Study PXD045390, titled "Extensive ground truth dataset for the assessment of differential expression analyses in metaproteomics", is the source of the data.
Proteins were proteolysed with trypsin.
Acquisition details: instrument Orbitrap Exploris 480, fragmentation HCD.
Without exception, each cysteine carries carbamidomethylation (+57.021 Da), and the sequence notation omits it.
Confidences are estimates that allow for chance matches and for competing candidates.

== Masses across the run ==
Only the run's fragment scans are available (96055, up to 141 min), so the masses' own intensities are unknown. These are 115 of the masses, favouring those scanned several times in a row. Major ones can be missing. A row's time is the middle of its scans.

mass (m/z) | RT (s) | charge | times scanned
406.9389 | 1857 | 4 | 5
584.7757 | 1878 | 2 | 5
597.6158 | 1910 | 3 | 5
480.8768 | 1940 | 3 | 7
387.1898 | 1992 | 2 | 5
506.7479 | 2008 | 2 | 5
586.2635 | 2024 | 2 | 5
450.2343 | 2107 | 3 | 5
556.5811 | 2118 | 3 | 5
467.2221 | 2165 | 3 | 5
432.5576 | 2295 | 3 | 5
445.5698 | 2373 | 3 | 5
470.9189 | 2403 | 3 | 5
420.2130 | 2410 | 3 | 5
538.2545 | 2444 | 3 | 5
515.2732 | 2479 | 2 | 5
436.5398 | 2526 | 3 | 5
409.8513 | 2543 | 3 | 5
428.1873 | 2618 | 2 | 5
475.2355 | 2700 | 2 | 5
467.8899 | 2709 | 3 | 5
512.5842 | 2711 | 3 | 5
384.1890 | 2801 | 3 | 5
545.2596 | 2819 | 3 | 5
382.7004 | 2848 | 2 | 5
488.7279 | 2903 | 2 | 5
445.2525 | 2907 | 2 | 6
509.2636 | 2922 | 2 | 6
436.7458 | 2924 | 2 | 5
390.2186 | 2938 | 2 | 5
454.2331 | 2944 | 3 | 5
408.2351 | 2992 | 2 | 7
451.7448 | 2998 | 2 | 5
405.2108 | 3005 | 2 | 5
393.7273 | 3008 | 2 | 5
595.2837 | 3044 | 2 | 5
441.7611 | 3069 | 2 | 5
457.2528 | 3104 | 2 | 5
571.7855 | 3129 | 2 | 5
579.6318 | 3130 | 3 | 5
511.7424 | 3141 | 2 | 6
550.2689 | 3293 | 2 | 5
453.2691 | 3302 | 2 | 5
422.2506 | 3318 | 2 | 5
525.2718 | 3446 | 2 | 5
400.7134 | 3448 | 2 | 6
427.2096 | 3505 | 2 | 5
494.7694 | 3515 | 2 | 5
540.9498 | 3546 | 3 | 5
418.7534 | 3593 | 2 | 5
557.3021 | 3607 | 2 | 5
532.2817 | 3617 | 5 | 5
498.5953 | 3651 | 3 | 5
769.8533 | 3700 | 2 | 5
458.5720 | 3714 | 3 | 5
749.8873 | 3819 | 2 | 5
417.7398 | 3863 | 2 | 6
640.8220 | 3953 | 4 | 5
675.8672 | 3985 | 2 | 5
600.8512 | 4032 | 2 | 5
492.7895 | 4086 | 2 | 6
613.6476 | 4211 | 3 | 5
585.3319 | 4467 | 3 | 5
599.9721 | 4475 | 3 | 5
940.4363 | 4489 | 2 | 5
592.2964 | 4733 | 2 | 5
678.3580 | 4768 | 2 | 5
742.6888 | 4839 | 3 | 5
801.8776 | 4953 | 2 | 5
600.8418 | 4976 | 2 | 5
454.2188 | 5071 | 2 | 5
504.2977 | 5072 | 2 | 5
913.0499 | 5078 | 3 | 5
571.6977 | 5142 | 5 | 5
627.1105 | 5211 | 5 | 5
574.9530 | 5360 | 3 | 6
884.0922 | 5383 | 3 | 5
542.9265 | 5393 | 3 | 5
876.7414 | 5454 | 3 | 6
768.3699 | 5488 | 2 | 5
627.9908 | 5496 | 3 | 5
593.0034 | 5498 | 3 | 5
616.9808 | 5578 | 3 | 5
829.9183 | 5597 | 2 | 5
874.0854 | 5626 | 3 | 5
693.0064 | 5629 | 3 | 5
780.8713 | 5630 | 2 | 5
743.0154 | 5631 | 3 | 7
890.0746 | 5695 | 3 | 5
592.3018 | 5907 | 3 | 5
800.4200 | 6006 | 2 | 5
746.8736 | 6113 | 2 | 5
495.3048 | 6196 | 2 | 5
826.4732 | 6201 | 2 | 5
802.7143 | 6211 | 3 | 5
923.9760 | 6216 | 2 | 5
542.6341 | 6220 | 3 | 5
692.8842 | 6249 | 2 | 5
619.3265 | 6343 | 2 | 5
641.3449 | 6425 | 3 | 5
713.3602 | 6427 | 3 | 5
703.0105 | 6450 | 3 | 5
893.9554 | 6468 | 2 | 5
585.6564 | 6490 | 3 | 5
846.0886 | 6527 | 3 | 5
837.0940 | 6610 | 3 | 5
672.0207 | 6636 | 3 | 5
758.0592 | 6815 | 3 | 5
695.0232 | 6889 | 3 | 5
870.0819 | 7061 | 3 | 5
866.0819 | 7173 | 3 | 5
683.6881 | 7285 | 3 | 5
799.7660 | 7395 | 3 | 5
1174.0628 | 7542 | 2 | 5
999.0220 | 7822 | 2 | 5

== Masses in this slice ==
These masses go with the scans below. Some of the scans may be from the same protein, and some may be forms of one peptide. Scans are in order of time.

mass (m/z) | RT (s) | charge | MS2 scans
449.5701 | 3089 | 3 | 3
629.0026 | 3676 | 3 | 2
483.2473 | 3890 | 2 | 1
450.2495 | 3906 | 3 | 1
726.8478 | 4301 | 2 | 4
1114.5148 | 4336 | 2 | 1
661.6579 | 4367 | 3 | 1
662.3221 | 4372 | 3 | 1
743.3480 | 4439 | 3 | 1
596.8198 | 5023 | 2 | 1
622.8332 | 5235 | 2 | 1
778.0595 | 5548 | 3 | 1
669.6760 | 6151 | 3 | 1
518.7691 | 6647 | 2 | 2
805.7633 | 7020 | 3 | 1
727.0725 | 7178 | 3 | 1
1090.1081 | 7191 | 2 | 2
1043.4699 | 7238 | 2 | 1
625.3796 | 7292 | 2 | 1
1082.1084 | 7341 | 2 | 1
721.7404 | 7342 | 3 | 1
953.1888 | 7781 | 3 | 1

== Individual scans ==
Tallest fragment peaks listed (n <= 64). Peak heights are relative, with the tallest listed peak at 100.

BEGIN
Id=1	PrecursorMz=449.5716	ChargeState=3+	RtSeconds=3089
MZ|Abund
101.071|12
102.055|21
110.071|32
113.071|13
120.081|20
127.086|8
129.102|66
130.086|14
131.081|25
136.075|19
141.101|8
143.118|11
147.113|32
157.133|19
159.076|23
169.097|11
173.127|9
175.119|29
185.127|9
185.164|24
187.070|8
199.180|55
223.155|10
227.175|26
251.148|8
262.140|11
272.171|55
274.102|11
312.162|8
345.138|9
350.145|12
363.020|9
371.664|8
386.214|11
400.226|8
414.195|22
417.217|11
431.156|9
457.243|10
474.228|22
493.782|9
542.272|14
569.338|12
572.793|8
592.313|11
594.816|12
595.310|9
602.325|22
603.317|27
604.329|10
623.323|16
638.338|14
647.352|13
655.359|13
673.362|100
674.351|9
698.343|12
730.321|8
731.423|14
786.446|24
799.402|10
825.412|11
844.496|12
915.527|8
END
Best match: ASSDAAIKPIMDK (firm)
Ion assignments: 147.113 -> y1+ +K | 262.140 -> y2+ +D | 603.317 -> y5+ +PIM | 731.423 -> y6+ +K | 844.496 -> y7+ +I | 915.527 -> y8+ +A | 493.782 -> y9++ +A | 594.816 -> y11++ +SD | 638.338 -> y12++ +S | 159.076 -> b2+ +AS | 129.102 -> y1-H2O+ | 130.086 -> y1-NH3+ | 131.081 -> a2+

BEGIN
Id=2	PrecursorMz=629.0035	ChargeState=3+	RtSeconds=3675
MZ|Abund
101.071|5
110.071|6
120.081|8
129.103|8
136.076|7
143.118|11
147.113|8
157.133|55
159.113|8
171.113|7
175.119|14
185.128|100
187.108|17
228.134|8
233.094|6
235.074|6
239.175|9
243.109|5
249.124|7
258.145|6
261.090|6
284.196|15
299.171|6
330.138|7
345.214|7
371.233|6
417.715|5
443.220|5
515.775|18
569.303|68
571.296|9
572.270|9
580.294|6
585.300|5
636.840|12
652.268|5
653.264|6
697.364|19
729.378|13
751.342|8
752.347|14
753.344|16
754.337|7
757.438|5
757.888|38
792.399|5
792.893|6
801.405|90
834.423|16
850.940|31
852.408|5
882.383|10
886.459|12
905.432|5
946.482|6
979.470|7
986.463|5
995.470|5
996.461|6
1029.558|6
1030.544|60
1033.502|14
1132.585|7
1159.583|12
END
Best match: LAVSGGQLEPVHQPPAER (firm)
Ion assignments: 175.119 -> y1+ +R | 569.303 -> y5+ | 697.364 -> y6+ +Q | 834.423 -> y7+ +H | 417.715 -> y7++ | 1030.544 -> y9+ +PV | 515.775 -> y9++ | 1159.583 -> y10+ +E | 580.294 -> y10++ | 636.840 -> y11++ +L | 729.378 -> y13++ +GQ | 757.888 -> y14++ +G | 801.405 -> y15++ +S | 850.940 -> y16++ +V | 886.459 -> y17++ +A | 185.128 -> b2+ +LA | 284.196 -> b3+ +V | 371.233 -> b4+ +S | 571.296 -> y10-H2O++ | 792.399 -> y15-H2O++ | 792.893 -> y15-NH3++ | 157.133 -> a2+ | 143.118 -> AV-CO internal | 159.113 -> VS-CO internal | 171.113 -> AV internal | 187.108 -> VS internal | 243.109 -> GGQ internal | 258.145 -> AVS internal | 299.171 -> GQL internal | 101.071 -> imm. Q | 110.071 -> imm. H

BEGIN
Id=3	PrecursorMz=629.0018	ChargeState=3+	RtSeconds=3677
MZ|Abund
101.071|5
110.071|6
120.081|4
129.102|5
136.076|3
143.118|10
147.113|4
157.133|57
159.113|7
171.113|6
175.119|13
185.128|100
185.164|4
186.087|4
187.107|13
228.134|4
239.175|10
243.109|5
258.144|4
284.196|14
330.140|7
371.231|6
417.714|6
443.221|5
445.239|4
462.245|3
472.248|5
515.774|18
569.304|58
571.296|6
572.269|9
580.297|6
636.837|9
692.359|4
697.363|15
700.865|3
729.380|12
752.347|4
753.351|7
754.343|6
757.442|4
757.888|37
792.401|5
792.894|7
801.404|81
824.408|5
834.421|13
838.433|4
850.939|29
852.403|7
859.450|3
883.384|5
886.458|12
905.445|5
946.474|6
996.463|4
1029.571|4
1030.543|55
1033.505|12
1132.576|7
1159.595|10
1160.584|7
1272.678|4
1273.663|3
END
Same precursor as scan 2 and at about the same time. Shared peaks include scan 2's y10+, y10++, y11++, y13++, y14++, y15++, y16++ and y17++.
Best match: LAVSGGQLEPVHQPPAER (firm)
Ion assignments: 175.119 -> y1+ +R | 472.248 -> y4+ +PAE | 569.304 -> y5+ +P | 697.363 -> y6+ +Q | 834.421 -> y7+ +H | 417.714 -> y7++ | 1030.543 -> y9+ +PV | 515.774 -> y9++ | 1159.595 -> y10+ +E | 580.297 -> y10++ | 1272.678 -> y11+ +L | 636.837 -> y11++ | 700.865 -> y12++ +Q | 729.380 -> y13++ +G | 757.888 -> y14++ +G | 801.404 -> y15++ +S | 850.939 -> y16++ +V | 886.458 -> y17++ +A | 185.128 -> b2+ +LA | 284.196 -> b3+ +V | 371.231 -> b4+ +S | 571.296 -> y10-H2O++ | 692.359 -> y12-NH3++ | 792.401 -> y15-H2O++ | 792.894 -> y15-NH3++ | 838.433 -> b9-NH3+ | 157.133 -> a2+ | 143.118 -> AV-CO internal | 159.113 -> VS-CO internal | 171.113 -> AV internal | 186.087 -> GQ internal | 187.107 -> VS internal | 243.109 -> GGQ internal | 258.144 -> AVS internal | 330.140 -> SGGQ internal | 462.245 -> PVHQ internal | 101.071 -> imm. Q | 110.071 -> imm. H

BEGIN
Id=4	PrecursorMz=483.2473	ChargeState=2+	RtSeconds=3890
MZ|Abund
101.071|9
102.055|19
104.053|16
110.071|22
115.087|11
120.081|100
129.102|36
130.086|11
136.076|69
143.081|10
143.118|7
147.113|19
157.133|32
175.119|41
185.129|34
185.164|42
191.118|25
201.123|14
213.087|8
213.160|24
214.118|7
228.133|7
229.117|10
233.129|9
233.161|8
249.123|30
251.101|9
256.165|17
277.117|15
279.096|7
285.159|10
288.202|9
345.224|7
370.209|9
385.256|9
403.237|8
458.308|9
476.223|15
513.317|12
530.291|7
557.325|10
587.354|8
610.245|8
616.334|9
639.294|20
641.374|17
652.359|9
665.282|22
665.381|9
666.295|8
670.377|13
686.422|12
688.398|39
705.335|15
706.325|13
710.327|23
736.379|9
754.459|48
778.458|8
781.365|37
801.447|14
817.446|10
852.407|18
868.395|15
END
Best match: LAAAGFMER (firm)
Ion assignments: 175.119 -> y1+ +R | 639.294 -> y5+ | 710.327 -> y6+ +A | 781.365 -> y7+ +A | 852.407 -> y8+ +A | 185.129 -> b2+ +LA | 256.165 -> b3+ +A | 157.133 -> a2+ | 214.118 -> AAA internal | 102.055 -> imm. E | 104.053 -> imm. M | 120.081 -> imm. F
Likely co-fragmented peptide: LVLQQPIR, charge 2, m/z 483.81; its peaks: 213.160 -> b2+ | 288.202 -> y2+ | 385.256 -> y3+ | 513.317 -> y4+ | 641.374 -> y5+ | 754.459 -> y6+

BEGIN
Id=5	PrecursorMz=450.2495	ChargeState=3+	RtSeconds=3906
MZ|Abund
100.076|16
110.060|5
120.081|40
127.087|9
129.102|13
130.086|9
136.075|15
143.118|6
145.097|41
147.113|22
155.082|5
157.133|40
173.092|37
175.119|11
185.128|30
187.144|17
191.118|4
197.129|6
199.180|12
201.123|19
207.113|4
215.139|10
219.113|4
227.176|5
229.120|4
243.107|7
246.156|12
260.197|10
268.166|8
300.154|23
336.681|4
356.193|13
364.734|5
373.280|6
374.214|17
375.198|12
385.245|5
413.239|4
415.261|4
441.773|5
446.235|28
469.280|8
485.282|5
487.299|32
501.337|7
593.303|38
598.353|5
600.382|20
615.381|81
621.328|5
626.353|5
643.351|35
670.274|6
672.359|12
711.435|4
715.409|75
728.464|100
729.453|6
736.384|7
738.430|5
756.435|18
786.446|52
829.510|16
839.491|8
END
Best match: RTGLGTGLFAEAR (firm)
Ion assignments: 175.119 -> y1+ +R | 246.156 -> y2+ +A | 375.198 -> y3+ +E | 446.235 -> y4+ +A | 593.303 -> y5+ +F | 485.282 -> b5+ | 643.351 -> b7+ +TG | 756.435 -> b8+ +L | 738.430 -> b8-H2O+ | 120.081 -> imm. F
Likely co-fragmented peptide: ATINQLLK, charge 2, m/z 450.78; its peaks: 147.113 -> y1+ | 173.092 -> b2+ | 260.197 -> y2+ | 373.280 -> y3+ | 501.337 -> y4+ | 615.381 -> y5+ | 728.464 -> y6+ | 829.510 -> y7+

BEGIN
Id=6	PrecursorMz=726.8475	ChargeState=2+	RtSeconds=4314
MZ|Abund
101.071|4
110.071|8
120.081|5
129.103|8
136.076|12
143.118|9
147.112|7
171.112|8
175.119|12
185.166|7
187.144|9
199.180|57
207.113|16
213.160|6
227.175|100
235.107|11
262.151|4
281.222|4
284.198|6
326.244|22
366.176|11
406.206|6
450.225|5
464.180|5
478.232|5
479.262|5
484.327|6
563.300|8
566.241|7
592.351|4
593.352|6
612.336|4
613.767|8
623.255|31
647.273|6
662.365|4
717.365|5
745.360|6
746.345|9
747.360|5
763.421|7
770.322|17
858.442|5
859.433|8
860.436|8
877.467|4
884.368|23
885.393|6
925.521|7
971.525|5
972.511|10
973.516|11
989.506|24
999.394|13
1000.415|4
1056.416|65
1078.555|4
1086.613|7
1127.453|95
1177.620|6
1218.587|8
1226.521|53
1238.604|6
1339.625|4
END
Best match: ILVAGDNFGCGSSR (firm)
Ion assignments: 175.119 -> y1+ +R | 262.151 -> y2+ +S | 406.206 -> y4+ +GS | 566.241 -> y5+ +C | 623.255 -> y6+ +G | 770.322 -> y7+ +F | 884.368 -> y8+ +N | 999.394 -> y9+ +D | 1056.416 -> y10+ +G | 1127.453 -> y11+ +A | 1226.521 -> y12+ +V | 613.767 -> y12++ | 227.175 -> b2+ +IL | 326.244 -> b3+ +V | 199.180 -> a2+ | 143.118 -> VA-CO internal | 171.112 -> VA internal | 185.166 -> LV-CO internal | 213.160 -> LV internal | 284.198 -> LVA internal | 120.081 -> imm. F

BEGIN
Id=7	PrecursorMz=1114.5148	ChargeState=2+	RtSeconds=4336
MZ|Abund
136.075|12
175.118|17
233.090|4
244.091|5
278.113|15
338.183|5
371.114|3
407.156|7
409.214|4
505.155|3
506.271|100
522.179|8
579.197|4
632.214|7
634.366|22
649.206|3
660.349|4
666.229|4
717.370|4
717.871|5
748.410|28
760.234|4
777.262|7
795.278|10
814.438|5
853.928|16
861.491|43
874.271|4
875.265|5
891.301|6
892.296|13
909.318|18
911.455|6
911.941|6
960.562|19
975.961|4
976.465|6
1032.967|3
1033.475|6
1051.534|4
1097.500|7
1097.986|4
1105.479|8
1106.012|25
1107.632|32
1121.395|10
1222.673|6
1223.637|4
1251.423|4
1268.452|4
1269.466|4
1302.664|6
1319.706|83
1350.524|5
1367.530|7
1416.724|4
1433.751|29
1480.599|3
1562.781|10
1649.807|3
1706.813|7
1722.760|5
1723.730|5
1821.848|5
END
Best match: YNEDGSENPDFVLNKPAYR (firm)
Ion assignments: 175.118 -> y1+ +R | 338.183 -> y2+ +Y | 409.214 -> y3+ +A | 506.271 -> y4+ +P | 634.366 -> y5+ +K | 748.410 -> y6+ +N | 861.491 -> y7+ +L | 960.562 -> y8+ +V | 1107.632 -> y9+ +F | 1222.673 -> y10+ +D | 1319.706 -> y11+ +P | 660.349 -> y11++ | 1433.751 -> y12+ +N | 717.370 -> y12++ | 1562.781 -> y13+ +E | 1649.807 -> y14+ +S | 853.928 -> y15++ +G | 1821.848 -> y16+ +D | 911.455 -> y16++ | 975.961 -> y17++ +E | 1032.967 -> y18++ +N | 278.113 -> b2+ +YN | 407.156 -> b3+ +E | 522.179 -> b4+ +D | 579.197 -> b5+ +G | 666.229 -> b6+ +S | 795.278 -> b7+ +E | 909.318 -> b8+ +N | 1121.395 -> b10+ +PD | 1268.452 -> b11+ +F | 1367.530 -> b12+ +V | 1480.599 -> b13+ +L | 1722.760 -> b15+ +NK | 1302.664 -> y11-NH3+ | 1416.724 -> y12-NH3+ | 505.155 -> b4-NH3+ | 649.206 -> b6-NH3+ | 777.262 -> b7-H2O+ | 891.301 -> b8-H2O+ | 892.296 -> b8-NH3+ | 1251.423 -> b11-NH3+ | 1350.524 -> b12-NH3+ | 1106.012 -> precursor-NH3++ | 244.091 -> NE internal | 136.075 -> imm. Y | 717.871 -> y12++ 13C | 976.465 -> y17++ 13C | 1033.475 -> y18++ 13C

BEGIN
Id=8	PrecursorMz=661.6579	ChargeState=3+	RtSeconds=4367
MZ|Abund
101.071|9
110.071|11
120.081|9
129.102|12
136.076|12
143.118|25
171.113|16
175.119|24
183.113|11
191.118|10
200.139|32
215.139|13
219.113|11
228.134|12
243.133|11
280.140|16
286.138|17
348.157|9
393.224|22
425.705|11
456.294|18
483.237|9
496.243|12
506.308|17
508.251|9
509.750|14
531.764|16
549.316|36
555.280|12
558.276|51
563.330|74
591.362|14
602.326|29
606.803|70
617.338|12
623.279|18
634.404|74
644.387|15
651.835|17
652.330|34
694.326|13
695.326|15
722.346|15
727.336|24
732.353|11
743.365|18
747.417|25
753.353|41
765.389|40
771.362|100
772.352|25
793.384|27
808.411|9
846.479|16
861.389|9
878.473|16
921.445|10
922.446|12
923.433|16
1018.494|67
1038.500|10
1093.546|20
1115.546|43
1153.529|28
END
Best match: DVRDPSTPPPQAVDEFGR (firm)
Ion assignments: 175.119 -> y1+ +R | 508.251 -> y4+ +EFG | 623.279 -> y5+ +D | 722.346 -> y6+ +V | 793.384 -> y7+ +A | 921.445 -> y8+ +Q | 1018.494 -> y9+ +P | 509.750 -> y9++ | 1115.546 -> y10+ +P | 558.276 -> y10++ | 606.803 -> y11++ +P | 771.362 -> b7+ | 483.237 -> b9++ +PP | 531.764 -> b10++ +P | 753.353 -> b7-H2O+ | 425.705 -> b8-H2O++ | 743.365 -> a7+ | 101.071 -> imm. Q | 120.081 -> imm. F | 922.446 -> y8+ 13C
Likely co-fragmented peptide: AVDCLYGLQER, charge 2, m/z 662.32; its peaks: 171.113 -> b2+ | 286.138 -> b3+ | 602.326 -> y5+ | 765.389 -> y6+ | 878.473 -> y7+ | 1038.500 -> y8+ | 1153.529 -> y9+

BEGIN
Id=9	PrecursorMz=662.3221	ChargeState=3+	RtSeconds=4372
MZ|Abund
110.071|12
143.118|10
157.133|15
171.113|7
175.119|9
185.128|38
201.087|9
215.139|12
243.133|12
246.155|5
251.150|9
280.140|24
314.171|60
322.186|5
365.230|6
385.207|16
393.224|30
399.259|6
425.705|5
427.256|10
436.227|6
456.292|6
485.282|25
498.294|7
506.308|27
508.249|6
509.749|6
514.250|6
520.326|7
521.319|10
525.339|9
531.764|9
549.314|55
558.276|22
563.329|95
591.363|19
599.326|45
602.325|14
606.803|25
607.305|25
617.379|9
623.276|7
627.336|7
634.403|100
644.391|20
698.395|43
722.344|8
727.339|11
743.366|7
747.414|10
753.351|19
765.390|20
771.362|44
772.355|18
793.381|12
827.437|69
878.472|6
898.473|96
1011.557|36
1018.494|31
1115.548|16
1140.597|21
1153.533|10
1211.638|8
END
Best match: DVRDPSTPPPQAVDEFGR via the M+2 peak (firm)
Ion assignments: 175.119 -> y1+ +R | 508.249 -> y4+ +EFG | 623.276 -> y5+ +D | 722.344 -> y6+ +V | 793.381 -> y7+ +A | 1018.494 -> y9+ +PQ | 509.749 -> y9++ | 1115.548 -> y10+ +P | 558.276 -> y10++ | 606.803 -> y11++ +P | 771.362 -> b7+ | 531.764 -> b10++ +PPP | 753.351 -> b7-H2O+ | 425.705 -> b8-H2O++ | 743.366 -> a7+ | 607.305 -> y11++ 13C

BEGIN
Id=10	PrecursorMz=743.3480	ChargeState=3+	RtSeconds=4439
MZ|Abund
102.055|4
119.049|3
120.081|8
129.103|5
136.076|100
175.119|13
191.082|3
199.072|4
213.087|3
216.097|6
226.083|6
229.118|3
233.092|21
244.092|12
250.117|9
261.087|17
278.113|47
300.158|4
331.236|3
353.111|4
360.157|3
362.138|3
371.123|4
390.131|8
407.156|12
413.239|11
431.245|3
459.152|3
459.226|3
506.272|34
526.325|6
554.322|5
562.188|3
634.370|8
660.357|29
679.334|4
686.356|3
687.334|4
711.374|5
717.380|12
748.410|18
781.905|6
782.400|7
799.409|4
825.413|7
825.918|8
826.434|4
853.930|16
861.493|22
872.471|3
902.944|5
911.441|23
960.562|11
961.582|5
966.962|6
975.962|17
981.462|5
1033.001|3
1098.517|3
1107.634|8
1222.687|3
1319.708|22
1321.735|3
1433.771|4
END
Same neutral mass as scan 7, at another charge, but 2 min later. Shared peaks include that scan's y9+, y11+, y11++, y12+, y12++, y15++, y16++ and y17++.
Best match: YNEDGSENPDFVLNKPAYR (firm)
Ion assignments: 175.119 -> y1+ +R | 506.272 -> y4+ +PAY | 634.370 -> y5+ +K | 748.410 -> y6+ +N | 861.493 -> y7+ +L | 431.245 -> y7++ | 960.562 -> y8+ +V | 1107.634 -> y9+ +F | 554.322 -> y9++ | 1319.708 -> y11+ +PD | 660.357 -> y11++ | 1433.771 -> y12+ +N | 717.380 -> y12++ | 781.905 -> y13++ +E | 825.413 -> y14++ +S | 853.930 -> y15++ +G | 911.441 -> y16++ +D | 975.962 -> y17++ +E | 278.113 -> b2+ +YN | 407.156 -> b3+ +E | 966.962 -> y17-H2O++ | 261.087 -> b2-NH3+ | 390.131 -> b3-NH3+ | 250.117 -> a2+ | 213.087 -> PD internal | 216.097 -> NE-CO internal | 226.083 -> NE-H2O internal | 244.092 -> NE internal | 360.157 -> PDF internal | 459.226 -> PDFV internal | 102.055 -> imm. E | 120.081 -> imm. F | 136.076 -> imm. Y | 782.400 -> y13++ 13C | 825.918 -> y14++ 13C

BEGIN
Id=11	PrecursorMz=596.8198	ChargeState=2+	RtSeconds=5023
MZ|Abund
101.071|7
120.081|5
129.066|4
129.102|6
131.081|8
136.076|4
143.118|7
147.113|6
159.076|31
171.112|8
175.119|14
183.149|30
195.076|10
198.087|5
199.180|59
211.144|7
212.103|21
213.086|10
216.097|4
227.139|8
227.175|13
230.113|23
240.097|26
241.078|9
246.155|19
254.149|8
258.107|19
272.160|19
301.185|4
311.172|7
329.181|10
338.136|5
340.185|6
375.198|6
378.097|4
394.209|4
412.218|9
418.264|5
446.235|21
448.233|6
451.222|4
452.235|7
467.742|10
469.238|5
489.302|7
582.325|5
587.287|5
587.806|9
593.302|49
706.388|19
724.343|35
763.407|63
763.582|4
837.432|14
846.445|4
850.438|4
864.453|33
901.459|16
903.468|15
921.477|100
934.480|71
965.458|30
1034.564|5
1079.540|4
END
Against scan 5, the neutral mass is about 156.10 Da lighter. The peaks in common include that scan's y1+, y2+, y3+, y4+ and y5+. Shifted by that mass: scan 5's b5+ to 329.181 (b4+ here).
Best match: TGLGTGLFAEAR (firm)
Ion assignments: 175.119 -> y1+ +R | 246.155 -> y2+ +A | 375.198 -> y3+ +E | 446.235 -> y4+ +A | 593.302 -> y5+ +F | 706.388 -> y6+ +L | 763.407 -> y7+ +G | 864.453 -> y8+ +T | 921.477 -> y9+ +G | 1034.564 -> y10+ +L | 159.076 -> b2+ +TG | 272.160 -> b3+ +L | 329.181 -> b4+ +G | 846.445 -> y8-H2O+ | 903.468 -> y9-H2O+ | 452.235 -> y9-H2O++ | 254.149 -> b3-H2O+ | 311.172 -> b4-H2O+ | 412.218 -> b5-H2O+ | 469.238 -> b6-H2O+ | 582.325 -> b7-H2O+ | 131.081 -> a2+ | 301.185 -> a4+ | 143.118 -> GL-CO internal | 171.112 -> GL internal | 198.087 -> GTG-H2O internal | 216.097 -> GTG internal | 120.081 -> imm. F
Likely co-fragmented peptide: LIDDM(ox)VASALK, charge 2, m/z 596.32; its peaks: 147.113 -> y1+ | 227.175 -> b2+ | 418.264 -> y4+ | 489.302 -> y5+ | 850.438 -> y8+ | 965.458 -> y9+

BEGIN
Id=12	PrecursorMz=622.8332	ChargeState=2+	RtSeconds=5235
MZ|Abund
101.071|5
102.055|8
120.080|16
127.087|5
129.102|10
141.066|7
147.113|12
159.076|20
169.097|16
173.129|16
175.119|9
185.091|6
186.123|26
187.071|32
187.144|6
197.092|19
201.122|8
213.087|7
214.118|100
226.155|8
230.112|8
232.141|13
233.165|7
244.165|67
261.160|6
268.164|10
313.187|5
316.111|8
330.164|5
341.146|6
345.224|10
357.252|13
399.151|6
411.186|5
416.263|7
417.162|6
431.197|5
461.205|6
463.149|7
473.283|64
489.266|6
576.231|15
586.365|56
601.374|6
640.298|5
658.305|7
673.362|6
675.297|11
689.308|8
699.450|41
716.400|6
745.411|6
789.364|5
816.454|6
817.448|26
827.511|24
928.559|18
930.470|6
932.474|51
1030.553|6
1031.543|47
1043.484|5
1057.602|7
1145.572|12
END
Best match: VNVDTDMIIPK (firm)
Ion assignments: 147.113 -> y1+ +K | 244.165 -> y2+ +P | 357.252 -> y3+ +I | 601.374 -> y5+ +MI | 716.400 -> y6+ +D | 817.448 -> y7+ +T | 932.474 -> y8+ +D | 1031.543 -> y9+ +V | 214.118 -> b2+ +VN | 313.187 -> b3+ +V | 129.102 -> y1-H2O+ | 226.155 -> y2-H2O+ | 197.092 -> b2-NH3+ | 411.186 -> b4-NH3+ | 186.123 -> a2+ | 461.205 -> TDMI internal | 463.149 -> DTDM internal

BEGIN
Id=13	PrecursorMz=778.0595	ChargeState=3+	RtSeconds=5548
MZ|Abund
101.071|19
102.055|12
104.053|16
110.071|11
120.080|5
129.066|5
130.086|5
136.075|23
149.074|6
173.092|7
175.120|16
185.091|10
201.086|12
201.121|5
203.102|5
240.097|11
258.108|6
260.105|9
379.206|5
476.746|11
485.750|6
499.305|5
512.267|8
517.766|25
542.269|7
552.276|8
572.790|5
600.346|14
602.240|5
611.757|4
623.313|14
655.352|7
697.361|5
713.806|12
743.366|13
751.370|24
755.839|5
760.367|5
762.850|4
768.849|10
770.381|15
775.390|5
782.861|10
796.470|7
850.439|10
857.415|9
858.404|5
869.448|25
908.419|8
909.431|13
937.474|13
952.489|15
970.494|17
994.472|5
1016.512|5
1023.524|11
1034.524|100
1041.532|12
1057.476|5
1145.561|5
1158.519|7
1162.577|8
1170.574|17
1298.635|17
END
Best match: AGIHYLDVTAEQPSVQATFER (firm)
Ion assignments: 175.120 -> y1+ +R | 552.276 -> y4+ +TFE | 623.313 -> y5+ +A | 751.370 -> y6+ +Q | 850.439 -> y7+ +V | 937.474 -> y8+ +S | 1034.524 -> y9+ +P | 517.766 -> y9++ | 1162.577 -> y10+ +Q | 129.066 -> b2+ +AG | 379.206 -> b4+ +IH | 542.269 -> b5+ +Y | 655.352 -> b6+ +L | 770.381 -> b7+ +D | 869.448 -> b8+ +V | 970.494 -> b9+ +T | 485.750 -> b9++ | 1041.532 -> b10+ +A | 1170.574 -> b11+ +E | 1298.635 -> b12+ +Q | 1016.512 -> y9-H2O+ | 1145.561 -> y10-NH3+ | 572.790 -> y10-H2O++ | 952.489 -> b9-H2O+ | 476.746 -> b9-H2O++ | 1023.524 -> b10-H2O+ | 512.267 -> b10-H2O++ | 101.071 -> a2+ | 173.092 -> TA internal | 185.091 -> PS internal | 201.086 -> AE internal | 201.121 -> VT internal | 240.097 -> EQ-H2O internal | 258.108 -> EQ internal | 102.055 -> imm. E | 110.071 -> imm. H | 120.080 -> imm. F | 136.075 -> imm. Y

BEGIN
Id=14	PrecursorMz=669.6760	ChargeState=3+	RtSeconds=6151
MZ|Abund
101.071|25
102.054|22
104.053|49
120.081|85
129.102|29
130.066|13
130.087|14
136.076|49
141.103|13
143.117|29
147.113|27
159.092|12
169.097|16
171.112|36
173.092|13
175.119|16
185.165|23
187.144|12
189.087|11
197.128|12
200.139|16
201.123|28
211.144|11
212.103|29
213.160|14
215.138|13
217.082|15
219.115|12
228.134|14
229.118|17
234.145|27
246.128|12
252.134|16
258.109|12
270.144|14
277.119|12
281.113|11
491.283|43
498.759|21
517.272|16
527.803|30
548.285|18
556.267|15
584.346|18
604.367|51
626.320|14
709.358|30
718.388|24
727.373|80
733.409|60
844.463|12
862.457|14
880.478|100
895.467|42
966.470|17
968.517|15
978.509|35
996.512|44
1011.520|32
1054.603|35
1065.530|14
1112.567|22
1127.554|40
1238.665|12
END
Best match: DTGRPVTPATMFELGSISK (firm)
Ion assignments: 147.113 -> y1+ +K | 234.145 -> y2+ +S | 491.283 -> y5+ +GSI | 604.367 -> y6+ +L | 733.409 -> y7+ +E | 880.478 -> y8+ +F | 1011.520 -> y9+ +M | 1112.567 -> y10+ +T | 217.082 -> b2+ +DT | 626.320 -> b6+ | 727.373 -> b7+ +T | 895.467 -> b9+ +PA | 996.512 -> b10+ +T | 498.759 -> b10++ | 1127.554 -> b11+ +M | 129.102 -> y1-H2O+ | 130.087 -> y1-NH3+ | 709.358 -> b7-H2O+ | 978.509 -> b10-H2O+ | 189.087 -> a2+ | 968.517 -> a10+ | 141.103 -> PA-CO internal | 143.117 -> LG-CO internal | 169.097 -> PA internal | 171.112 -> LG internal | 173.092 -> AT internal | 197.128 -> PV internal | 201.123 -> VT internal | 252.134 -> TPA-H2O internal | 270.144 -> TPA internal | 277.119 -> FE internal | 102.054 -> imm. E | 104.053 -> imm. M | 120.081 -> imm. F

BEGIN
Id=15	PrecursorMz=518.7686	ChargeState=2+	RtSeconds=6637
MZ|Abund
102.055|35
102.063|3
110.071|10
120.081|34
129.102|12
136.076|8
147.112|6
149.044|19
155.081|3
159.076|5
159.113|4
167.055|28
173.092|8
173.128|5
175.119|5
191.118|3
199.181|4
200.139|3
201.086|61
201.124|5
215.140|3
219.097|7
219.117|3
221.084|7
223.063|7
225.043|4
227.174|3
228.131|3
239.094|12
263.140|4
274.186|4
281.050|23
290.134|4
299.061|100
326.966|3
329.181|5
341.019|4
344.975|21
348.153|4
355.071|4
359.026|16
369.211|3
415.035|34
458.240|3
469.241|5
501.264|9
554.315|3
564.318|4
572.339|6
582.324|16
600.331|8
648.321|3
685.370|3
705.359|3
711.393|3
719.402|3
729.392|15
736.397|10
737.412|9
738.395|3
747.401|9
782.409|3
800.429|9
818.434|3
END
Against scan 11, this peptide measures about 156.10 Da lighter. Shared peaks include scan 11's b2+ and b4+. Moved by the same mass: that scan's y3+ to 219.097 (y2+ here), y4+ to 290.134 (y3+ here).
Best match: TGLGTGLFAEA (firm)
Ion assignments: 219.097 -> y2+ +EA | 290.134 -> y3+ +A | 159.076 -> b2+ +TG | 329.181 -> b4+ +LG | 600.331 -> b7+ +TGL | 747.401 -> b8+ +F | 818.434 -> b9+ +A | 201.086 -> y2-H2O+ | 469.241 -> b6-H2O+ | 582.324 -> b7-H2O+ | 729.392 -> b8-H2O+ | 800.429 -> b9-H2O+ | 572.339 -> a7+ | 719.402 -> a8+ | 228.131 -> GLG internal | 348.153 -> FAE internal | 102.055 -> imm. E | 120.081 -> imm. F

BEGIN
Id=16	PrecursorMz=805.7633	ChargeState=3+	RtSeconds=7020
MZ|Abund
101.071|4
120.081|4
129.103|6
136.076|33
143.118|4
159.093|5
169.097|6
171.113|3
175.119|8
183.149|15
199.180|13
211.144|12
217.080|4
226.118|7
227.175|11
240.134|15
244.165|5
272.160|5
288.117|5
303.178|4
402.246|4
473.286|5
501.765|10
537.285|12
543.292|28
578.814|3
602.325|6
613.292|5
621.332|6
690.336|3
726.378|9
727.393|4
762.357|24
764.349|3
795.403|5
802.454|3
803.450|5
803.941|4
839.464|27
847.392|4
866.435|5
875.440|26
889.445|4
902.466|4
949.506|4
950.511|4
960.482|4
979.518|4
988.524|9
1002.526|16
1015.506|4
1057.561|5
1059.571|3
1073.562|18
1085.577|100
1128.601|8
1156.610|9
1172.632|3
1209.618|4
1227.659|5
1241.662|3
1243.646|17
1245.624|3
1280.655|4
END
Best match: IIAQGQDIYAVSAPIICEAVQR (firm)
Ion assignments: 175.119 -> y1+ +R | 303.178 -> y2+ +Q | 402.246 -> y3+ +V | 473.286 -> y4+ +A | 602.325 -> y5+ +E | 762.357 -> y6+ +C | 875.440 -> y7+ +I | 988.524 -> y8+ +I | 1085.577 -> y9+ +P | 543.292 -> y9++ | 1156.610 -> y10+ +A | 578.814 -> y10++ | 1243.646 -> y11+ +S | 227.175 -> b2+ +II | 726.378 -> b7+ | 839.464 -> b8+ +I | 1002.526 -> b9+ +Y | 1073.562 -> b10+ +A | 1172.632 -> b11+ +V | 1241.662 -> b12-H2O+ | 199.180 -> a2+ | 143.118 -> AV-CO internal | 169.097 -> AP internal | 171.113 -> AV internal | 183.149 -> PI-CO internal | 211.144 -> PI internal | 101.071 -> imm. Q | 136.076 -> imm. Y

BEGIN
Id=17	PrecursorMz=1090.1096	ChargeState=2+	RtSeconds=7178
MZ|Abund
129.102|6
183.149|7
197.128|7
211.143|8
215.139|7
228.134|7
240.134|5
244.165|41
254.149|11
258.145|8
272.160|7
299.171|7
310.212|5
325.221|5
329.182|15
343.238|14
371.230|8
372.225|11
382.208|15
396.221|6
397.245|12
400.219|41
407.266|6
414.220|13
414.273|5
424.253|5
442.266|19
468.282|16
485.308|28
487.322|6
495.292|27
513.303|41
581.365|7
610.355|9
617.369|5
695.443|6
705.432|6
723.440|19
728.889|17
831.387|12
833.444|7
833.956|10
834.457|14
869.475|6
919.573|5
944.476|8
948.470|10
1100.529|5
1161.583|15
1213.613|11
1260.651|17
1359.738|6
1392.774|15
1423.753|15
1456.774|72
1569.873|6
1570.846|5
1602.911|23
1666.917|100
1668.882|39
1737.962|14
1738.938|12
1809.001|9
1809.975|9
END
Best match: LTGVAAPLPVVNVDTDM(ox)IIPK (firm)
Ion assignments: 244.165 -> y2+ +PK | 617.369 -> y5+ +M(ox)II | 833.444 -> y7+ +TD | 948.470 -> y8+ +D | 1161.583 -> y10+ +NV | 1260.651 -> y11+ +V | 1456.774 -> y13+ +PV | 728.889 -> y13++ | 1666.917 -> y15+ +PL | 833.956 -> y15++ | 869.475 -> y16++ +A | 215.139 -> b2+ +LT | 272.160 -> b3+ +G | 371.230 -> b4+ +V | 442.266 -> b5+ +A | 513.303 -> b6+ +A | 610.355 -> b7+ +P | 723.440 -> b8+ +L | 129.102 -> y1-H2O+ | 1392.774 -> y13-CH4SO+ | 1602.911 -> y15-CH4SO+ | 197.128 -> b2-H2O+ | 254.149 -> b3-H2O+ | 424.253 -> b5-H2O+ | 495.292 -> b6-H2O+ | 705.432 -> b8-H2O+ | 414.273 -> a5+ | 485.308 -> a6+ | 695.443 -> a8+ | 183.149 -> PL-CO internal | 211.143 -> PL internal | 228.134 -> GVA internal | 240.134 -> AAP internal | 258.145 -> TGV internal | 299.171 -> GVAA internal | 310.212 -> LPV internal | 329.182 -> TGVA internal | 407.266 -> PLPV internal | 834.457 -> y15++ 13C

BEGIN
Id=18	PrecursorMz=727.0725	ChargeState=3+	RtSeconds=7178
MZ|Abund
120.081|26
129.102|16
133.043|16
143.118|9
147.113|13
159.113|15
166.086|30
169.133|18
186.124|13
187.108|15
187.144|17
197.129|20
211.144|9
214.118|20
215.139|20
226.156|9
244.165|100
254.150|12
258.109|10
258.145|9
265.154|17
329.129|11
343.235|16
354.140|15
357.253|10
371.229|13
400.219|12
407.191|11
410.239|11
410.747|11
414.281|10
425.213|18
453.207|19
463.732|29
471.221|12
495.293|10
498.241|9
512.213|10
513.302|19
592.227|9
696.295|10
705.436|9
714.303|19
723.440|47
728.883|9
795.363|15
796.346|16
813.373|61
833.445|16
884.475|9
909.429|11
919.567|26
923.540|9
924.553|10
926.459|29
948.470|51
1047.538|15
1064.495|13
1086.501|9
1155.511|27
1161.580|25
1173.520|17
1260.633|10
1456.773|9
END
Same neutral mass as scan 17, in a different charge state and at about the same time. Recurring here: that scan's b6+, b8+, y2+, y7+, y8+, y10+, y13+ and y13++.
Best match: LTGVAAPLPVVNVDTDM(ox)IIPK (firm)
Ion assignments: 147.113 -> y1+ +K | 244.165 -> y2+ +P | 357.253 -> y3+ +I | 833.445 -> y7+ | 948.470 -> y8+ +D | 1047.538 -> y9+ +V | 1161.580 -> y10+ +N | 1456.773 -> y13+ +PVV | 728.883 -> y13++ | 215.139 -> b2+ +LT | 371.229 -> b4+ +GV | 513.302 -> b6+ +AA | 723.440 -> b8+ +PL | 919.567 -> b10+ +PV | 129.102 -> y1-H2O+ | 226.156 -> y2-H2O+ | 884.475 -> y8-CH4SO+ | 197.129 -> b2-H2O+ | 254.150 -> b3-H2O+ | 495.293 -> b6-H2O+ | 705.436 -> b8-H2O+ | 187.144 -> a2+ | 343.235 -> a4+ | 258.145 -> TGV internal | 410.239 -> PVVN internal

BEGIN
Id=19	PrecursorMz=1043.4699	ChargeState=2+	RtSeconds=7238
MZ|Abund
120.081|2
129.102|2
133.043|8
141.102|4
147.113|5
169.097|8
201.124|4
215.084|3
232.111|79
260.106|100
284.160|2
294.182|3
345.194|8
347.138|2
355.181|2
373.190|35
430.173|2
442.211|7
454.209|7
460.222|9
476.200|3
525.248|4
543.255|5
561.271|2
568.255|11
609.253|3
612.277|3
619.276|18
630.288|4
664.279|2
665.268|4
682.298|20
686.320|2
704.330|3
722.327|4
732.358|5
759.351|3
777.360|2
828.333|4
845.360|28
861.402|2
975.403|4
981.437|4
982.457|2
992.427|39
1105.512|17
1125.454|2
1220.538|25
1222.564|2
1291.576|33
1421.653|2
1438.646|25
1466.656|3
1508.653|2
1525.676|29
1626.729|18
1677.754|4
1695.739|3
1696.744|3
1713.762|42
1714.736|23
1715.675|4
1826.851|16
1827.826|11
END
Best match: CVISTSFADIFYNNCFK (firm)
Ion assignments: 147.113 -> y1+ +K | 294.182 -> y2+ +F | 454.209 -> y3+ +C | 568.255 -> y4+ +N | 682.298 -> y5+ +N | 845.360 -> y6+ +Y | 992.427 -> y7+ +F | 1105.512 -> y8+ +I | 1220.538 -> y9+ +D | 1291.576 -> y10+ +A | 1438.646 -> y11+ +F | 1525.676 -> y12+ +S | 1626.729 -> y13+ +T | 1713.762 -> y14+ +S | 1826.851 -> y15+ +I | 260.106 -> b2+ +CV | 373.190 -> b3+ +I | 460.222 -> b4+ +S | 561.271 -> b5+ +T | 981.437 -> b9+ | 129.102 -> y1-H2O+ | 665.268 -> y5-NH3+ | 828.333 -> y6-NH3+ | 975.403 -> y7-NH3+ | 1508.653 -> y12-NH3+ | 1695.739 -> y14-H2O+ | 1696.744 -> y14-NH3+ | 355.181 -> b3-H2O+ | 442.211 -> b4-H2O+ | 543.255 -> b5-H2O+ | 630.288 -> b6-H2O+ | 777.360 -> b7-H2O+ | 133.043 -> a1+ | 232.111 -> a2+ | 345.194 -> a3+ | 201.124 -> IS internal | 120.081 -> imm. F

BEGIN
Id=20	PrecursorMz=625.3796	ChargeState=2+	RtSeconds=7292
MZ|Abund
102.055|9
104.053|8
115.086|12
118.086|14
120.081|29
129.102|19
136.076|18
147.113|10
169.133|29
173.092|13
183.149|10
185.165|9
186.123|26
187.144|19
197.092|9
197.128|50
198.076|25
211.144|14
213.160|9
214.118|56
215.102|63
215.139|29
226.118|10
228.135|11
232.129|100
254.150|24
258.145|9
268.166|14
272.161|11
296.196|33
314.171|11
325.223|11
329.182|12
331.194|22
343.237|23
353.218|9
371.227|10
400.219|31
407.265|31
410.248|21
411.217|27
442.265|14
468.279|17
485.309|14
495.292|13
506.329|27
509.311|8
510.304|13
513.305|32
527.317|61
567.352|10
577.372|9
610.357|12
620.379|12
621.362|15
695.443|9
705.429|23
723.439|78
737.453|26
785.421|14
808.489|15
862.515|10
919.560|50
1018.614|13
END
Compared with scan 18, this peptide measures about 929.45 Da lighter. Shared peaks include that scan's b2+, b4+, b6+, b8+ and b10+. Shifted by that mass: scan 18's y9+ to 118.086 (y1+ here), y10+ to 232.129 (y2+ here), y13+ to 527.317 (y5+ here).
Best match: LTGVAAPLPVVNV (firm)
Ion assignments: 118.086 -> y1+ +V | 232.129 -> y2+ +N | 331.194 -> y3+ +V | 527.317 -> y5+ +PV | 737.453 -> y7+ +PL | 808.489 -> y8+ +A | 215.139 -> b2+ +LT | 272.161 -> b3+ +G | 371.227 -> b4+ +V | 442.265 -> b5+ +A | 513.305 -> b6+ +A | 610.357 -> b7+ +P | 723.439 -> b8+ +L | 919.560 -> b10+ +PV | 1018.614 -> b11+ +V | 214.118 -> y2-H2O+ | 215.102 -> y2-NH3+ | 314.171 -> y3-NH3+ | 197.128 -> b2-H2O+ | 254.150 -> b3-H2O+ | 353.218 -> b4-H2O+ | 495.292 -> b6-H2O+ | 705.429 -> b8-H2O+ | 187.144 -> a2+ | 485.309 -> a6+ | 695.443 -> a8+ | 183.149 -> PL-CO internal | 211.144 -> PL internal | 228.135 -> GVA internal | 258.145 -> TGV internal | 296.196 -> PVV internal | 329.182 -> TGVA internal | 407.265 -> PLPV internal | 506.329 -> PLPVV internal | 620.379 -> PLPVVN internal

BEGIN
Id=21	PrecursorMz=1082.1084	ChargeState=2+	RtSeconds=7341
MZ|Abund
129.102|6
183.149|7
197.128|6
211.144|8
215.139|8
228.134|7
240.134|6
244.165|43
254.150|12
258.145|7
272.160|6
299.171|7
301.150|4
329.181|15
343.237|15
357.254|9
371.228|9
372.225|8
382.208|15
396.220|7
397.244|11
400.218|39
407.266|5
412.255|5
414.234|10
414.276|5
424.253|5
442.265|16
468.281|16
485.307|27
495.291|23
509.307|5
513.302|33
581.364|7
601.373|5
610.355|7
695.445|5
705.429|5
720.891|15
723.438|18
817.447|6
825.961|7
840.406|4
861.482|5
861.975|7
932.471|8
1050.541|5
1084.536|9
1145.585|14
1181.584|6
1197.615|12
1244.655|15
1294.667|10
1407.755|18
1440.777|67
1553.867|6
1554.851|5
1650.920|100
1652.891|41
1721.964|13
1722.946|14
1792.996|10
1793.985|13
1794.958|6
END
Compared with scan 18, this peptide measures about 15.99 Da lighter. Recurring here: scan 18's b2+, b4+, b6+, b8+ and y2+. Shifted by that mass, divided by the ion's charge: that scan's y7+ to 817.447, y8+ to 932.471, y10+ to 1145.585, y13+ to 1440.777, y13++ to 720.891.
Best match: LTGVAAPLPVVNVDTDMIIPK (firm)
Ion assignments: 244.165 -> y2+ +PK | 601.373 -> y5+ +MII | 817.447 -> y7+ +TD | 932.471 -> y8+ +D | 1145.585 -> y10+ +NV | 1244.655 -> y11+ +V | 1440.777 -> y13+ +PV | 720.891 -> y13++ | 1553.867 -> y14+ +L | 1650.920 -> y15+ +P | 825.961 -> y15++ | 1721.964 -> y16+ +A | 861.482 -> y16++ | 1792.996 -> y17+ +A | 215.139 -> b2+ +LT | 272.160 -> b3+ +G | 371.228 -> b4+ +V | 442.265 -> b5+ +A | 513.302 -> b6+ +A | 610.355 -> b7+ +P | 723.438 -> b8+ +L | 129.102 -> y1-H2O+ | 197.128 -> b2-H2O+ | 254.150 -> b3-H2O+ | 424.253 -> b5-H2O+ | 495.291 -> b6-H2O+ | 705.429 -> b8-H2O+ | 485.307 -> a6+ | 695.445 -> a8+ | 183.149 -> PL-CO internal | 211.144 -> PL internal | 228.134 -> GVA internal | 240.134 -> AAP internal | 258.145 -> TGV internal | 299.171 -> GVAA internal | 329.181 -> TGVA internal | 407.266 -> PLPV internal | 412.255 -> VVNV internal | 509.307 -> PVVNV internal | 1793.985 -> y17+ 13C

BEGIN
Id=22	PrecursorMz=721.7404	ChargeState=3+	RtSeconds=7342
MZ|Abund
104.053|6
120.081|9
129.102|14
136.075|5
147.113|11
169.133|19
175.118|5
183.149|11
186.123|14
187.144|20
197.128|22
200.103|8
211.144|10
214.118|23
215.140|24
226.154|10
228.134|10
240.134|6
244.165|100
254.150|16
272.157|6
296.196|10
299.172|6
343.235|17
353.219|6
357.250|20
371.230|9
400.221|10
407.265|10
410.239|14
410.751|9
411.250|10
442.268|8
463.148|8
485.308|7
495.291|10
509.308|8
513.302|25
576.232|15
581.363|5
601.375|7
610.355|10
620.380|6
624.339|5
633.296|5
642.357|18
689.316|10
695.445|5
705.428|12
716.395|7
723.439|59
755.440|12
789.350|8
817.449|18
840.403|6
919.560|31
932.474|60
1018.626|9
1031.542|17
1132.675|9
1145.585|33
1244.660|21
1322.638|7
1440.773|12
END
Same neutral mass as scan 21, at another charge and at about the same time. The peaks in common include scan 21's b8+, y2+, y5+, y7+, y8+, y10+, y11+ and y13+.
Best match: LTGVAAPLPVVNVDTDMIIPK (firm)
Ion assignments: 147.113 -> y1+ +K | 244.165 -> y2+ +P | 357.250 -> y3+ +I | 601.375 -> y5+ +MI | 716.395 -> y6+ +D | 817.449 -> y7+ +T | 932.474 -> y8+ +D | 1031.542 -> y9+ +V | 1145.585 -> y10+ +N | 1244.660 -> y11+ +V | 1440.773 -> y13+ +PV | 215.140 -> b2+ +LT | 272.157 -> b3+ +G | 371.230 -> b4+ +V | 442.268 -> b5+ +A | 513.302 -> b6+ +A | 610.355 -> b7+ +P | 723.439 -> b8+ +L | 919.560 -> b10+ +PV | 1018.626 -> b11+ +V | 1132.675 -> b12+ +N | 129.102 -> y1-H2O+ | 226.154 -> y2-H2O+ | 400.221 -> y7-H2O++ | 197.128 -> b2-H2O+ | 254.150 -> b3-H2O+ | 353.219 -> b4-H2O+ | 495.291 -> b6-H2O+ | 705.428 -> b8-H2O+ | 187.144 -> a2+ | 343.235 -> a4+ | 485.308 -> a6+ | 695.445 -> a8+ | 183.149 -> PL-CO internal | 186.123 -> VN-CO internal | 211.144 -> PL internal | 214.118 -> VN internal | 228.134 -> GVA internal | 240.134 -> AAP internal | 296.196 -> PVV internal | 299.172 -> GVAA internal | 407.265 -> PLPV internal | 410.239 -> PVVN internal | 463.148 -> DTDM internal | 509.308 -> PVVNV internal | 620.380 -> PLPVVN internal | 104.053 -> imm. M

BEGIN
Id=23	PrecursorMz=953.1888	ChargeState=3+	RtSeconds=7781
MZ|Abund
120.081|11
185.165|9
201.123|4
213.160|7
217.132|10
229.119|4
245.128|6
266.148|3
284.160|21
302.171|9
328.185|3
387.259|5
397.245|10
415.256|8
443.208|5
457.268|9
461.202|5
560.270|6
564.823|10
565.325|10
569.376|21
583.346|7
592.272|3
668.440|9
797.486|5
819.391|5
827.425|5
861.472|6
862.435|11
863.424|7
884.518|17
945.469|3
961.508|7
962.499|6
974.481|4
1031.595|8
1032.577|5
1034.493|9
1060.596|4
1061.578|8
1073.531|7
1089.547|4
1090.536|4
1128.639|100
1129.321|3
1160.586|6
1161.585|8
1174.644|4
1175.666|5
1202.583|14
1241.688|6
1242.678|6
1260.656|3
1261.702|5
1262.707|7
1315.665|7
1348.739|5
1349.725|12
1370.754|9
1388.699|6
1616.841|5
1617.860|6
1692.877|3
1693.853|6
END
Best match: ISTLPAPFGQQTFVEIPFSEVPLIAR (firm)
Ion assignments: 569.376 -> y5+ | 668.440 -> y6+ +V | 797.486 -> y7+ +E | 884.518 -> y8+ +S | 1031.595 -> y9+ +F | 1128.639 -> y10+ +P | 564.823 -> y10++ | 1370.754 -> y12+ +EI | 201.123 -> b2+ +IS | 302.171 -> b3+ +T | 415.256 -> b4+ +L | 583.346 -> b6+ +PA | 1388.699 -> b13+ | 1616.841 -> b15+ +VE | 284.160 -> b3-H2O+ | 397.245 -> b4-H2O+ | 565.325 -> b6-H2O+ | 387.259 -> a4+ | 217.132 -> PF-CO internal | 229.119 -> VE internal | 245.128 -> PF internal | 266.148 -> PAP internal | 461.202 -> PFSE internal | 560.270 -> PFSEV internal | 120.081 -> imm. F
Likely co-fragmented peptide: ISTSEEVAQVGTISANGDK, charge 2, m/z 953.46; its peaks: 1089.547 -> y11+ | 1160.586 -> y12+ | 1202.583 -> b12+ | 1315.665 -> b13+

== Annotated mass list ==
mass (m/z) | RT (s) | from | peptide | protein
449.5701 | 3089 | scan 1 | ASSDAAIKPIMDK | Beta-lactamase (Q1MEI0)
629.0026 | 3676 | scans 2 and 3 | LAVSGGQLEPVHQPPAER | Saccharopine dehydrogenase NADP binding domain-containing protein (Q1M6V4)
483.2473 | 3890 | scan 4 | LAAAGFMER | Saccharopine dehydrogenase NADP binding domain-containing protein (Q1M6V4)
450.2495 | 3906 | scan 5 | RTGLGTGLFAEAR | leuD
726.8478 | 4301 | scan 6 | ILVAGDNFGCGSSR | leuD
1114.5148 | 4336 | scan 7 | YNEDGSENPDFVLNKPAYR | leuD
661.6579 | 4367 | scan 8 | DVRDPSTPPPQAVDEFGR | Saccharopine dehydrogenase NADP binding domain-containing protein (Q1M6V4)
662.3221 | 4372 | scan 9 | DVRDPSTPPPQAVDEFGR via the M+2 peak | Saccharopine dehydrogenase NADP binding domain-containing protein (Q1M6V4)
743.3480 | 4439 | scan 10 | YNEDGSENPDFVLNKPAYR | leuD
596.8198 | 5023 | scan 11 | TGLGTGLFAEAR | leuD
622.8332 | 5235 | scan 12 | VNVDTDMIIPK | leuD
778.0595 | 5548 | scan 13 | AGIHYLDVTAEQPSVQATFER | Saccharopine dehydrogenase NADP binding domain-containing protein (Q1M6V4)
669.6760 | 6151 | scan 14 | DTGRPVTPATMFELGSISK | Beta-lactamase (Q1MEI0)
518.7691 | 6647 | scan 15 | TGLGTGLFAEA | leuD
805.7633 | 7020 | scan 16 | IIAQGQDIYAVSAPIICEAVQR | Saccharopine dehydrogenase NADP binding domain-containing protein (Q1M6V4)
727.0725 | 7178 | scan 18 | LTGVAAPLPVVNVDTDM(ox)IIPK | leuD
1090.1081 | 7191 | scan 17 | LTGVAAPLPVVNVDTDM(ox)IIPK | leuD
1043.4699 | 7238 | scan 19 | CVISTSFADIFYNNCFK | leuD
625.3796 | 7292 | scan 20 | LTGVAAPLPVVNV | leuD
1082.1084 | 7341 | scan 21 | LTGVAAPLPVVNVDTDMIIPK | leuD
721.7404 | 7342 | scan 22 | LTGVAAPLPVVNVDTDMIIPK | leuD
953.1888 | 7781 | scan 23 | ISTLPAPFGQQTFVEIPFSEVPLIAR | Saccharopine dehydrogenase NADP binding domain-containing protein (Q1M6V4)

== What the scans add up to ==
- Scans 1 and 14: 2 peptides of Beta-lactamase (RL3159, Q1MEI0, Rhizobium johnstonii). These scans cover residues 32-44 and 71-89 of its 385 residues.
- Scans 2, 3, 4, 8, 9, 13, 16 and 23: 6 peptides of Saccharopine dehydrogenase NADP binding domain-containing protein (pRL110083, Q1M6V4, Rhizobium johnstonii). These scans cover residues 41-49, 95-115, 182-225, 243-260 and 280-301 of its 339 residues.
- Scans 5, 6, 7, 10, 11, 12, 15, 17, 18, 19, 20, 21 and 22: 9 peptides of 3-isopropylmalate dehydratase small subunit (leuD, Q1MA52, Rhizobium johnstonii). These scans cover residues 7-27, 35-66, 70-83 and 97-113 of its 202 residues.